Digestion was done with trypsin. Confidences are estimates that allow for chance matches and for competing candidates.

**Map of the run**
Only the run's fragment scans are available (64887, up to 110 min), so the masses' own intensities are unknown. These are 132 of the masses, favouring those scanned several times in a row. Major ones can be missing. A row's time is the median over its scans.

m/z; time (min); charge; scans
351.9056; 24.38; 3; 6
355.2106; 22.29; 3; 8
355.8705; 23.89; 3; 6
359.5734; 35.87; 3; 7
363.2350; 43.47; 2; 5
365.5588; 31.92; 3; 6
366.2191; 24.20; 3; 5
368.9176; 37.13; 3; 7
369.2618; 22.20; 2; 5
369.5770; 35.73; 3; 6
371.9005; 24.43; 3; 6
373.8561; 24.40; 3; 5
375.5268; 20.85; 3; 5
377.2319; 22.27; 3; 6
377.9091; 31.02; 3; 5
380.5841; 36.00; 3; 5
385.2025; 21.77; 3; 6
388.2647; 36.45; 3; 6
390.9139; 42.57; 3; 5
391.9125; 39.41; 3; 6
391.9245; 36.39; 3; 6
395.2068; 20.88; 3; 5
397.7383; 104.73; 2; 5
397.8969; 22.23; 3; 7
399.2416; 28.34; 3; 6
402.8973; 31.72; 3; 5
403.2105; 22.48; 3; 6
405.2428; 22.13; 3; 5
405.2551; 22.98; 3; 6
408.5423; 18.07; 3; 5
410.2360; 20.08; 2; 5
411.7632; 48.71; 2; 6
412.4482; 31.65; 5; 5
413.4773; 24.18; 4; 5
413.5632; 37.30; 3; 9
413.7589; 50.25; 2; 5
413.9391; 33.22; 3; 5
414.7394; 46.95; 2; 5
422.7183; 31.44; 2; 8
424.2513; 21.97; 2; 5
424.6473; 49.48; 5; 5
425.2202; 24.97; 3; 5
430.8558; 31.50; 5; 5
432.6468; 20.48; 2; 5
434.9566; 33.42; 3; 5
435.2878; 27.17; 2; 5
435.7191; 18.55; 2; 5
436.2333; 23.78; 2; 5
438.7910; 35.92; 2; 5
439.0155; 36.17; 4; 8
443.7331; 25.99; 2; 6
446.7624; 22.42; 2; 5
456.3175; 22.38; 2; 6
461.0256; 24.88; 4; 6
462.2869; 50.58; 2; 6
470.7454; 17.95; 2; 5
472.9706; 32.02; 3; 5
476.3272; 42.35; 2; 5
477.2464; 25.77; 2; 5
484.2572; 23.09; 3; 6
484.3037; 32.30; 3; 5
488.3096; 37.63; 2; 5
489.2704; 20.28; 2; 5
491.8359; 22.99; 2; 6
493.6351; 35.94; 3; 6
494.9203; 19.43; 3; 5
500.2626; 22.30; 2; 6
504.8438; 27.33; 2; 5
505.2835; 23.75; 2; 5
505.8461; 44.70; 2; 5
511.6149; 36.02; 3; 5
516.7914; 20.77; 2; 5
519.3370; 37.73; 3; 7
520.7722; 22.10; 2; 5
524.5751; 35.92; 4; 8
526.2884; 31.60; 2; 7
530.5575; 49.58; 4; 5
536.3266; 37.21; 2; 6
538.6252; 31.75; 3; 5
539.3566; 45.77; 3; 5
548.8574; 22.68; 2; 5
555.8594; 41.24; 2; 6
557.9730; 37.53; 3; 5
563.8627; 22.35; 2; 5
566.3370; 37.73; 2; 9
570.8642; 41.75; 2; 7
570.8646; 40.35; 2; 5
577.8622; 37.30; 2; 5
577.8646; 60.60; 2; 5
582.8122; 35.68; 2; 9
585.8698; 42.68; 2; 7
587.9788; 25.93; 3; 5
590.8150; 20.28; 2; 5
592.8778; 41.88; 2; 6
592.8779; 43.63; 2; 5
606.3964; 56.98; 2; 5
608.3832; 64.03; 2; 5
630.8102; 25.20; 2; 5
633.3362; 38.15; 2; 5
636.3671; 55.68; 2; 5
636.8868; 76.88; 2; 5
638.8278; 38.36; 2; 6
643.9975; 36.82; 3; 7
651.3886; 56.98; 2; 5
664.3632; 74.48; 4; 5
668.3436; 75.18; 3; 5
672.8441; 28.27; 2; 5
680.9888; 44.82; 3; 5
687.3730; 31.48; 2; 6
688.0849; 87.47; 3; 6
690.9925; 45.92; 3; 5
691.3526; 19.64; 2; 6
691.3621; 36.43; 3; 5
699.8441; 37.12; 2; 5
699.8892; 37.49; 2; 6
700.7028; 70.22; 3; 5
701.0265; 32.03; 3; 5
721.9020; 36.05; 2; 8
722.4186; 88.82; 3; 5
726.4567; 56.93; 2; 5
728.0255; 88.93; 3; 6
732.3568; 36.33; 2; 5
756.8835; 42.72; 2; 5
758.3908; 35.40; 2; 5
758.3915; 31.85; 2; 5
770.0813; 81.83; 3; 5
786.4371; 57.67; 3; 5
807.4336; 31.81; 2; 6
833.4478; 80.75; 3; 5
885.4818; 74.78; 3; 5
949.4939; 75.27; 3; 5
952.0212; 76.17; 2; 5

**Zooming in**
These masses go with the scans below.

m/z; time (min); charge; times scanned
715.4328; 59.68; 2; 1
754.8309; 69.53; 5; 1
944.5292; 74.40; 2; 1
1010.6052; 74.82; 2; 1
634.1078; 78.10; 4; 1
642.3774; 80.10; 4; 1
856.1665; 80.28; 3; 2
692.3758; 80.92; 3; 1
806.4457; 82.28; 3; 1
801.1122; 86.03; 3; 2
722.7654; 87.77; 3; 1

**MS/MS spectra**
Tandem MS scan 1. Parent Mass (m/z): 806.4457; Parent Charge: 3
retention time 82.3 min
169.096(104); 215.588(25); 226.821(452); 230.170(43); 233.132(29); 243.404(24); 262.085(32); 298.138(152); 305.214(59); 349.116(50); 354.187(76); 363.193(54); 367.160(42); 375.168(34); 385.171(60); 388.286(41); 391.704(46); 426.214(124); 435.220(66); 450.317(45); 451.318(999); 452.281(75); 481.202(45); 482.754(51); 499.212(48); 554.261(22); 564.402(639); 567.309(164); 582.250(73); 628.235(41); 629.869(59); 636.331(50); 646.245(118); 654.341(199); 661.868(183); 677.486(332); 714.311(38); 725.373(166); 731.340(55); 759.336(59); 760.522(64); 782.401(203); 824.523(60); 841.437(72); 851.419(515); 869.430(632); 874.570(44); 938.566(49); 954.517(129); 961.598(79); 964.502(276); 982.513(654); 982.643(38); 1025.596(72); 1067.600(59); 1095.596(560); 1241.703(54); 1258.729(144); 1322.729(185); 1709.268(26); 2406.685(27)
Labelled peaks: 451.318 = y1 +K(+304.21), 564.402 = y2 +I, 677.486 = y3 +L, 824.523 = y4 +M(+15.99), 938.566 = y5 +N, 1025.596 = y6 +S, 1322.729 = y9 +PAE, 661.868 = y9²⁺, 452.281 = b1 +(+304.21)-F, 567.309 = b2 +D, 654.341 = b3 +S, 725.373 = b4 +A, 782.401 = b5 +G, 869.430 = b6 +S, 982.513 = b7 +L, 1095.596 = b8 +I, 760.522 = y4-CH4SO, 874.570 = y5-CH4SO, 961.598 = y6-CH4SO, 1258.729 = y9-CH4SO, 629.869 = y9-CH4SO²⁺, 636.331 = b3-H2O, 851.419 = b6-H2O, 964.502 = b7-H2O, 841.437 = a6, 954.517 = a7, 1067.600 = a8, 169.096 = internal PA, 262.085 = internal NM(+15.99), 298.138 = internal PAE, 349.116 = internal SNM(+15.99), 375.168 = internal NM(+15.99)L, 385.171 = internal PAES, 499.212 = internal PAESN, 646.245 = internal PAESNM(+15.99), 305.214 = whole tag
Possible sequences:
- (+304.21)-FDSAGSLIPAESNM(+15.99)LIK(+304.21) (near certain)

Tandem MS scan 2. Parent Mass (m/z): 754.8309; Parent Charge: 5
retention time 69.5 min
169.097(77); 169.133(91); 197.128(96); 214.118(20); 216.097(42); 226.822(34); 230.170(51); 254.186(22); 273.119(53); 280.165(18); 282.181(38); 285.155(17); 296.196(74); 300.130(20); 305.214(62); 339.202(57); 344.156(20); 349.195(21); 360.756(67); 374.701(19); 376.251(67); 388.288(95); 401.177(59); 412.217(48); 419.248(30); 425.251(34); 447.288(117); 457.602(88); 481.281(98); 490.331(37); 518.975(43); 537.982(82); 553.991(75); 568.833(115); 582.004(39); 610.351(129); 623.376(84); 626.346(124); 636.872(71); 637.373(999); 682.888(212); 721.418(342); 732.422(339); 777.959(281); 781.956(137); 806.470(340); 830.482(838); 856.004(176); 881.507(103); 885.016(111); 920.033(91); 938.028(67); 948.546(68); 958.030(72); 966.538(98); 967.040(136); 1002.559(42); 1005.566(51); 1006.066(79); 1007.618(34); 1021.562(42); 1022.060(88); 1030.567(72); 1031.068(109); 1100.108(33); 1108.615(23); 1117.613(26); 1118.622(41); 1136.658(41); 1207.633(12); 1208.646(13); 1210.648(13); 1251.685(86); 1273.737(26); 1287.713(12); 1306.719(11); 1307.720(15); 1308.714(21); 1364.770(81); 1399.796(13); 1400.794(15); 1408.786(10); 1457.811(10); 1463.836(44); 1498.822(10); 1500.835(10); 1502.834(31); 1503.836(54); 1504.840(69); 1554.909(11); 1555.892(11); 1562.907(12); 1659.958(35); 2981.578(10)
Labelled peaks: 360.756 = y3²⁺ +IK(+304.21)R, 1007.618 = y6 +TAD, 1136.658 = y7 +E, 568.833 = y7²⁺, 1251.685 = y8 +D, 626.346 = y8²⁺, 1364.770 = y9 +I, 682.888 = y9²⁺, 1463.836 = y10 +V, 732.422 = y10²⁺, 1562.907 = y11 +V, 781.956 = y11²⁺, 1659.958 = y12 +P, 830.482 = y12²⁺, 553.991 = y12³⁺, 938.028 = y14²⁺ +NT, 966.538 = y15²⁺ +G, 1030.567 = y17²⁺ +GA, 1108.615 = y19²⁺ +GV, 376.251 = b1 +(+304.21)-A, 447.288 = b2 +A, 610.351 = b3 +Y, 1273.737 = b7, 637.373 = b7²⁺, 721.418 = b9²⁺ +PA, 1554.909 = b10 +I, 777.959 = b10²⁺, 806.470 = b11²⁺ +G, 856.004 = b12²⁺ +V, 920.033 = b14²⁺ +GA, 948.546 = b15²⁺ +G, 1005.566 = b16²⁺ +N, 958.030 = y15-NH3²⁺, 1021.562 = y17-H2O²⁺, 1022.060 = y17-NH3²⁺, 1100.108 = y19-NH3²⁺, 169.097 = internal PA, 169.133 = internal PV-CO, 197.128 = internal PV, 214.118 = internal GVG, 216.097 = internal NT, 273.119 = internal GNT, 282.181 = internal PAI, 285.155 = internal GVGA, 296.196 = internal PVV, 300.130 = internal GAGN, 339.202 = internal PAIG, 344.156 = internal AGNT, 412.217 = internal NTPV, 490.331 = internal GK(+304.21), 305.214 = whole tag, 967.040 = y15²⁺ 13C, 1006.066 = b16²⁺ 13C, 1031.068 = y17²⁺ 13C
Possible sequences:
- (+304.21)-AAYSSGK(+304.21)PAIGVGAGNTPVVIDETADIK(+304.21)R (near certain)

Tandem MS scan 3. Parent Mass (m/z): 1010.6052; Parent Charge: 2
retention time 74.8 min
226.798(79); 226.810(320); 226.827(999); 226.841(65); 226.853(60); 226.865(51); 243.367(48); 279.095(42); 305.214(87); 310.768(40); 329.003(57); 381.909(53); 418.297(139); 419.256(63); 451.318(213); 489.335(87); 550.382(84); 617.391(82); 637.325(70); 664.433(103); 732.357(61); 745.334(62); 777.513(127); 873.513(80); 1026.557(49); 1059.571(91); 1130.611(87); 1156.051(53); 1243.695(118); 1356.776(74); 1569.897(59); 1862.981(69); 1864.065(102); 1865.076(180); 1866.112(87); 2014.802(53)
Labelled peaks: 451.318 = y1 +K(+304.21), 550.382 = y2 +V, 664.433 = y3 +N, 777.513 = y4 +L, 418.297 = b1 +(+304.21)-L, 489.335 = b2 +A, 617.391 = b3 +Q, 873.513 = b5 +QQ, 1059.571 = b7 +AD, 1130.611 = b8 +A, 1243.695 = b9 +L, 1356.776 = b10 +L, 1569.897 = b12 +NV, 305.214 = whole tag
Possible sequences:
- (+304.21)-LAQQQADALLNVK(+304.21) (near certain)

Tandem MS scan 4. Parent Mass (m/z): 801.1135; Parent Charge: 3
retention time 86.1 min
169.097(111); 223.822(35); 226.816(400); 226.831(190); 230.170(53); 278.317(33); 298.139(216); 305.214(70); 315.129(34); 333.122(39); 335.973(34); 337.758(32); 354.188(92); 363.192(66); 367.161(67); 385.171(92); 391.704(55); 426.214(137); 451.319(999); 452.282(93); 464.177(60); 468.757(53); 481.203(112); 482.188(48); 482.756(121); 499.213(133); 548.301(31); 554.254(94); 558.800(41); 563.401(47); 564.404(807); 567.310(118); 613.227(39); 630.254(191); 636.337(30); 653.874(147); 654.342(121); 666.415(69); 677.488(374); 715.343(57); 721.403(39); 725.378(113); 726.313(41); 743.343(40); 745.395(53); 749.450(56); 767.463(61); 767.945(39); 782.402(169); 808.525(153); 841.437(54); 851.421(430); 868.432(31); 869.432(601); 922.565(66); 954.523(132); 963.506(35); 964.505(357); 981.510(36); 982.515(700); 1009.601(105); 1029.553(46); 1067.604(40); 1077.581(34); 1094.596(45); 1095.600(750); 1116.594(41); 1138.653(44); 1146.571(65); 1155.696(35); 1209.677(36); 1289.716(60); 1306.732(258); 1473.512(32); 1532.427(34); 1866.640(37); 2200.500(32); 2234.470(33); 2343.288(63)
Against scan 1, the neutral mass is about 16.00 Da lighter. Recurring here: scan 1's b4, b5, b6, b7, b8, y1, y2 and y3. Moved by the same mass, divided by the ion's charge: scan 1's y4 to 808.525, y5 to 922.565, y6 to 1009.601, y9 to 1306.732, y9²⁺ to 653.874.
Labelled peaks: 451.319 = y1 +K(+304.21), 564.404 = y2 +I, 677.488 = y3 +L, 808.525 = y4 +M, 922.565 = y5 +N, 1009.601 = y6 +S, 1138.653 = y7 +E, 1209.677 = y8 +A, 1306.732 = y9 +P, 653.874 = y9²⁺, 452.282 = b1 +(+304.21)-F, 567.310 = b2 +D, 654.342 = b3 +S, 725.378 = b4 +A, 782.402 = b5 +G, 869.432 = b6 +S, 982.515 = b7 +L, 1095.600 = b8 +I, 1289.716 = y9-NH3, 636.337 = b3-H2O, 851.421 = b6-H2O, 964.505 = b7-H2O, 1077.581 = b8-H2O, 841.437 = a6, 954.523 = a7, 1067.604 = a8, 169.097 = internal PA, 298.139 = internal PAE, 333.122 = internal SNM, 385.171 = internal PAES, 499.213 = internal PAESN, 630.254 = internal PAESNM, 305.214 = whole tag
Possible sequences:
- (+304.21)-FDSAGSLIPAESNMLIK(+304.21) (near certain)

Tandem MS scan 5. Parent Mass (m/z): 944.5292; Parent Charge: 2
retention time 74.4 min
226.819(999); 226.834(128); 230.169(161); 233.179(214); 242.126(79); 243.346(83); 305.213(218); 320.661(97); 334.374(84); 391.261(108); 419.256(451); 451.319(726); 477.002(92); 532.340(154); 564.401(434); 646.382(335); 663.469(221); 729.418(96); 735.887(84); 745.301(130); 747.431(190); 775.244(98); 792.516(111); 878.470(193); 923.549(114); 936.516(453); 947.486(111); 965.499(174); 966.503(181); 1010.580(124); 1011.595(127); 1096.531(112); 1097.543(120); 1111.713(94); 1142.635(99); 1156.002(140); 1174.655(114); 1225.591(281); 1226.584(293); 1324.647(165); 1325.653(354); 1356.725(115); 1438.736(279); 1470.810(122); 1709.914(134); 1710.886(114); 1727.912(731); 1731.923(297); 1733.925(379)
Labelled peaks: 451.319 = y1 +K(+304.21), 564.401 = y2 +I, 663.469 = y3 +V, 792.516 = y4 +E, 923.549 = y5 +M, 1010.580 = y6 +S, 1356.725 = y9 +NTM, 419.256 = b1 +(+304.21)-N, 532.340 = b2 +L, 646.382 = b3 +N, 747.431 = b4 +T, 878.470 = b5 +M, 965.499 = b6 +S, 1096.531 = b7 +M, 1225.591 = b8 +E, 1324.647 = b9 +V, 729.418 = b4-H2O, 947.486 = b6-H2O, 391.261 = a1, 305.213 = whole tag, 966.503 = b6 13C, 1097.543 = b7 13C, 1226.584 = b8 13C
Possible sequences:
- (+304.21)-NLNTMSMEVIK(+304.21) (near certain)

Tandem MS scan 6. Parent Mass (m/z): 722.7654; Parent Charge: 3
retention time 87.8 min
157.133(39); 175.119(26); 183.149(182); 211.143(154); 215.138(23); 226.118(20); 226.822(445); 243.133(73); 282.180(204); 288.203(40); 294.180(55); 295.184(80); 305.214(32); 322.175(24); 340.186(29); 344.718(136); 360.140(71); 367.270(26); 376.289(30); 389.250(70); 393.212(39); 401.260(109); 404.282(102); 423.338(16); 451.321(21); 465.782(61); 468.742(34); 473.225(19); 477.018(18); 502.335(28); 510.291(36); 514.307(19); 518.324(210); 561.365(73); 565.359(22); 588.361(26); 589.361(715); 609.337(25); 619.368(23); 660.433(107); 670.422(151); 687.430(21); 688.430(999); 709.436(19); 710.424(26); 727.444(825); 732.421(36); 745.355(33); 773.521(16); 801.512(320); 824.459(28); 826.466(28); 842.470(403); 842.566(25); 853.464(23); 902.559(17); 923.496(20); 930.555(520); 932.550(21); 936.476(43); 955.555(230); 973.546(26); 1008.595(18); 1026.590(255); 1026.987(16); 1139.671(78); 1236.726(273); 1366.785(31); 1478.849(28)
Labelled peaks: 175.119 = y1 +R, 288.203 = y2 +I, 389.250 = y3 +T, 502.335 = y4 +L, 670.422 = y6 +PA, 727.444 = y7 +G, 842.470 = y8 +D, 955.555 = y9 +I, 1026.590 = y10 +A, 1139.671 = y11 +L, 1236.726 = y12 +P, 1478.849 = y14 +IE, 404.282 = b1 +(+304.21)-V, 518.324 = b2 +N, 589.361 = b3 +A, 688.430 = b4 +V, 801.512 = b5 +I, 930.555 = b6 +E, 709.436 = y7-H2O, 710.424 = y7-NH3, 824.459 = y8-H2O, 376.289 = a1, 561.365 = a3, 660.433 = a4, 773.521 = a5, 902.559 = a6, 183.149 = internal PL-CO, 211.143 = internal PL, 215.138 = internal LT, 226.118 = internal GPA, 243.133 = internal IE, 282.180 = internal PLA, 322.175 = internal IEP-H2O, 340.186 = internal IEP, 510.291 = internal PLAID, 305.214 = whole tag
Possible sequences:
- (+304.21)-VNAVIEPLAIDGPALTIR (near certain)

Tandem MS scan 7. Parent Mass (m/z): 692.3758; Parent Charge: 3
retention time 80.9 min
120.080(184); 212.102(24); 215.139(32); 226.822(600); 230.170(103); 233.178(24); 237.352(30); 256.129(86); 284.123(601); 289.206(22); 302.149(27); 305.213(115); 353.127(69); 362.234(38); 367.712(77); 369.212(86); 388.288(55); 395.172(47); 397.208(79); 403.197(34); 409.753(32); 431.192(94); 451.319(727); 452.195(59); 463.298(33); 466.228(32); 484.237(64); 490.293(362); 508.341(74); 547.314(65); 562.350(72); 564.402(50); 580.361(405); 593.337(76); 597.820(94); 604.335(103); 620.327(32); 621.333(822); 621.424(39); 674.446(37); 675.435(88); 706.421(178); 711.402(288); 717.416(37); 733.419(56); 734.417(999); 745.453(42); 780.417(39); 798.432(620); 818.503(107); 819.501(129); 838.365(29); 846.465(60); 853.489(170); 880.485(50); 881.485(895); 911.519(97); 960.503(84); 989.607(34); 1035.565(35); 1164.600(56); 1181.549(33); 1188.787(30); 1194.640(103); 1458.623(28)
Labelled peaks: 451.319 = y1 +K(+304.21), 580.361 = y2 +E, 711.402 = y3 +M, 798.432 = y4 +S, 911.519 = y5 +I, 1194.640 = y8 +PGE, 597.820 = y8²⁺, 362.234 = b1 +(+304.21)-G, 490.293 = b2 +Q, 621.333 = b3 +M, 734.417 = b4 +I, 881.485 = b5 +F, 1035.565 = b7 +PG, 1164.600 = b8 +E, 562.350 = y2-H2O, 780.417 = y4-H2O, 593.337 = a3, 706.421 = a4, 853.489 = a5, 284.123 = internal PGE, 302.149 = internal FPG, 397.208 = internal PGEI, 431.192 = internal FPGE, 484.237 = internal PGEIS, 120.080 = imm(F), 305.213 = whole tag
Possible sequences:
- (+304.21)-GQMIFPGEISMEK(+304.21) (near certain)

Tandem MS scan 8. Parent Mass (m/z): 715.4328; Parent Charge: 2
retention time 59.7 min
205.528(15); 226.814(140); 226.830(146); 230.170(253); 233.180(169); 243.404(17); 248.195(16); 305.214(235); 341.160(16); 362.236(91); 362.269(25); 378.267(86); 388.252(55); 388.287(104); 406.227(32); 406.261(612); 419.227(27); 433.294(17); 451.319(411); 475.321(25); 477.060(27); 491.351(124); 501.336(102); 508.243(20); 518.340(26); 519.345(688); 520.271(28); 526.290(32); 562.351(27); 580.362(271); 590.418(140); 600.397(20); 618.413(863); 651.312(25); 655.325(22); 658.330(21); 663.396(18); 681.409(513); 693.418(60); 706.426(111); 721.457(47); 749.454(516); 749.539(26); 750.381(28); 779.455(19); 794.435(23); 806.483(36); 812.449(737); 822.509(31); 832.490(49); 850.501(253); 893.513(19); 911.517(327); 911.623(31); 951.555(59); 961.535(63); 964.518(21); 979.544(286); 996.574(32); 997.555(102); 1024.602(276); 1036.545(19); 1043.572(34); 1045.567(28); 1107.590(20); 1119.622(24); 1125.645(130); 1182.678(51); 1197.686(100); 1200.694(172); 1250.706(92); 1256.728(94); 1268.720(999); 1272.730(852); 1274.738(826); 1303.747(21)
Labelled peaks: 451.319 = y1 +K(+304.21), 580.362 = y2 +E, 681.409 = y3 +T, 812.449 = y4 +M, 911.517 = y5 +V, 1024.602 = y6 +L, 406.261 = b1 +(+304.21)-T, 519.345 = b2 +L, 618.413 = b3 +V, 749.454 = b4 +M, 850.501 = b5 +T, 979.544 = b6 +E, 562.351 = y2-H2O, 663.396 = y3-H2O, 794.435 = y4-H2O, 893.513 = y5-H2O, 501.336 = b2-H2O, 600.397 = b3-H2O, 832.490 = b5-H2O, 961.535 = b6-H2O, 378.267 = a1, 491.351 = a2, 590.418 = a3, 721.457 = a4, 822.509 = a5, 951.555 = a6, 706.426 = precursor-H2O²⁺, 305.214 = whole tag
Possible sequences:
- (+304.21)-TLVMTEK(+304.21) (near certain)

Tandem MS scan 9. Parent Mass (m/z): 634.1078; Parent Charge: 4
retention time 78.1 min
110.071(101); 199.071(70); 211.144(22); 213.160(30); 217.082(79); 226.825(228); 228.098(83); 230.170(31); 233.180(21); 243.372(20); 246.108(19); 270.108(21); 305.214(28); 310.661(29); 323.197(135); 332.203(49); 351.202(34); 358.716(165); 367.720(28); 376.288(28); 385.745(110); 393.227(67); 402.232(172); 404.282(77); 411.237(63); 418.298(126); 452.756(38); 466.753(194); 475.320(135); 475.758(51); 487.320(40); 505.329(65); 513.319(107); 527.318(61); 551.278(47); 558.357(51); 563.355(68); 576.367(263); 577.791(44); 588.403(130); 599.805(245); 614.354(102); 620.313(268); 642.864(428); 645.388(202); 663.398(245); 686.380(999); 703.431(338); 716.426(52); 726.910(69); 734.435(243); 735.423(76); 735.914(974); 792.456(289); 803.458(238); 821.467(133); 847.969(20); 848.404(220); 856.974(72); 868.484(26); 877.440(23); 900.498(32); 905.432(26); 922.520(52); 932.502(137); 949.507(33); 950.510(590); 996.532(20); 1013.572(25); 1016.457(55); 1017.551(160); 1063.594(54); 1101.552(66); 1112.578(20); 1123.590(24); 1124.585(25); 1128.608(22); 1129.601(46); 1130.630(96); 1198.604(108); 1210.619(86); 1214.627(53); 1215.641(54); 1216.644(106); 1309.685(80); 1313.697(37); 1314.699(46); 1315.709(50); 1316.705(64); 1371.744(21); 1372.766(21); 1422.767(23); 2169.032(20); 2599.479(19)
Labelled peaks: 385.745 = y3²⁺ +YK(+304.21)R, 1013.572 = y5 +QD, 614.354 = y7²⁺ +TL, 642.864 = y8²⁺ +G, 1371.744 = y9 +S, 686.380 = y9²⁺, 735.914 = y10²⁺ +V, 792.456 = y11²⁺ +I, 856.974 = y12²⁺ +E, 900.498 = y13²⁺ +S, 418.298 = b1 +(+304.21)-I, 505.329 = b2 +S, 576.367 = b3 +A, 663.398 = b4 +S, 734.435 = b5 +A, 821.467 = b6 +S, 950.510 = b7 +E, 1063.594 = b8 +I, 868.484 = y4-NH3, 996.532 = y5-NH3, 726.910 = y10-H2O²⁺, 847.969 = y12-H2O²⁺, 487.320 = b2-H2O, 558.357 = b3-H2O, 645.388 = b4-H2O, 716.426 = b5-H2O, 803.458 = b6-H2O, 932.502 = b7-H2O, 922.520 = a7, 199.071 = internal SE-H2O, 213.160 = internal IV, 217.082 = internal SE, 228.098 = internal SAS-H2O, 246.108 = internal SAS, 305.214 = whole tag
Possible sequences:
- (+304.21)-ISASASEIVSGTLQDYK(+304.21)R (near certain)

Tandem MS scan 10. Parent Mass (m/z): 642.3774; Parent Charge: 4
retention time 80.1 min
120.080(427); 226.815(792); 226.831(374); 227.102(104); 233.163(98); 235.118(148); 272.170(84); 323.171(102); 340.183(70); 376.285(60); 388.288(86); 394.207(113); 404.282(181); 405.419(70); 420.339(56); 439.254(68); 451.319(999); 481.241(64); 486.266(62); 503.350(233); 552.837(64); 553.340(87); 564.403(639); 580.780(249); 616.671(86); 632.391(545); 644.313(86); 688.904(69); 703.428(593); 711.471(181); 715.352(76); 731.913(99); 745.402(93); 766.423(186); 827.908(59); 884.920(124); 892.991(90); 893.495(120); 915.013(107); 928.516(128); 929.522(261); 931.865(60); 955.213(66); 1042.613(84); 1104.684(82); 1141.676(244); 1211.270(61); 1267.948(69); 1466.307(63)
Labelled peaks: 451.319 = y1 +K(+304.21), 564.403 = y2 +L, 711.471 = y3 +F, 552.837 = y7²⁺, 404.282 = b1 +(+304.21)-V, 503.350 = b2 +V, 632.391 = b3 +E, 703.428 = b4 +A, 929.522 = b6 +PE, 1042.613 = b7 +L, 1141.676 = b8 +V, 731.913 = b11²⁺ +PHS, 892.991 = b14²⁺ +PPQ, 928.516 = b15²⁺ +A, 376.285 = a1, 227.102 = internal PE, 235.118 = internal PH, 323.171 = internal PPQ, 340.183 = internal PEL, 394.207 = internal PPQA, 439.254 = internal PELV, 644.313 = internal PHSPPQ, 120.080 = imm(F), 553.340 = y7²⁺ 13C, 893.495 = b14²⁺ 13C
Possible sequences:
- (+304.21)-VVEAPELVPHSPPQAFLK(+304.21) (near certain)

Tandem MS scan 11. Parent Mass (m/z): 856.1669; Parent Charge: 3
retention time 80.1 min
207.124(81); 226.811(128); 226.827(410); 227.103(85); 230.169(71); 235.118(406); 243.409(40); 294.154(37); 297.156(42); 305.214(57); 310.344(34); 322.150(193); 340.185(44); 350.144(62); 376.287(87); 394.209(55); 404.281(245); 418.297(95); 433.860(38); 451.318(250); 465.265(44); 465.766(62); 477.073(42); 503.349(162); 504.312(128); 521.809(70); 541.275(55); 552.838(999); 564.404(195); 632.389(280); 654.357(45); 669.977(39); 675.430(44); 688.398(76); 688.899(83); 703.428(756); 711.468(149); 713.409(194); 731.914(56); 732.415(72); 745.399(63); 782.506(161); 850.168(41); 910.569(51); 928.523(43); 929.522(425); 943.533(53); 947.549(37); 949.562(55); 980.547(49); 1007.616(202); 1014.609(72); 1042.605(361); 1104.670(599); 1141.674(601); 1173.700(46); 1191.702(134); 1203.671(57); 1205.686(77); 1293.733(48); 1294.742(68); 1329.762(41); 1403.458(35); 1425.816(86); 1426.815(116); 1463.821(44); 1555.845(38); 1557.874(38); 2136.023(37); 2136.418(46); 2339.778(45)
The same neutral mass as scan 10, at another charge and at about the same time. Shared peaks include scan 10's b6, b7, b8, b11²⁺, y1, y2, y3 and y7²⁺.
Labelled peaks: 451.318 = y1 +K(+304.21), 564.404 = y2 +L, 711.468 = y3 +F, 782.506 = y4 +A, 910.569 = y5 +Q, 1007.616 = y6 +P, 504.312 = y6²⁺, 1104.670 = y7 +P, 552.838 = y7²⁺, 1191.702 = y8 +S, 1425.816 = y10 +PH, 713.409 = y10²⁺, 404.281 = b1 +(+304.21)-V, 503.349 = b2 +V, 632.389 = b3 +E, 703.428 = b4 +A, 929.522 = b6 +PE, 1042.605 = b7 +L, 1141.674 = b8 +V, 688.398 = b10²⁺ +PH, 731.914 = b11²⁺ +S, 1173.700 = y8-H2O, 376.287 = a1, 675.430 = a4, 1014.609 = a7, 850.168 = precursor-H2O³⁺, 207.124 = internal PH-CO, 227.103 = internal PE, 235.118 = internal PH, 297.156 = internal PQA, 322.150 = internal PHS, 340.185 = internal PEL, 394.209 = internal PPQA, 541.275 = internal PPQAF, 654.357 = internal PPQAFL, 305.214 = whole tag, 688.899 = b10²⁺ 13C, 732.415 = b11²⁺ 13C, 1426.815 = y10 13C
Possible sequences:
- (+304.21)-VVEAPELVPHSPPQAFLK(+304.21) (near certain)

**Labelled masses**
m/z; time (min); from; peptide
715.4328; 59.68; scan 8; (+304.21)-TLVMTEK(+304.21)
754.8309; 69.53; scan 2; (+304.21)-AAYSSGK(+304.21)PAIGVGAGNTPVVIDETADIK(+304.21)R
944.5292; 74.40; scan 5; (+304.21)-NLNTMSMEVIK(+304.21)
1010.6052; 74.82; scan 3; (+304.21)-LAQQQADALLNVK(+304.21)
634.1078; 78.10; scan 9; (+304.21)-ISASASEIVSGTLQDYK(+304.21)R
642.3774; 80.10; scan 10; (+304.21)-VVEAPELVPHSPPQAFLK(+304.21)
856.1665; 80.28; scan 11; (+304.21)-VVEAPELVPHSPPQAFLK(+304.21)
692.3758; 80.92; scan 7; (+304.21)-GQMIFPGEISMEK(+304.21)
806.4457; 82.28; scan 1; (+304.21)-FDSAGSLIPAESNM(+15.99)LIK(+304.21)
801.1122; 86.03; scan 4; (+304.21)-FDSAGSLIPAESNMLIK(+304.21)
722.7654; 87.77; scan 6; (+304.21)-VNAVIEPLAIDGPALTIR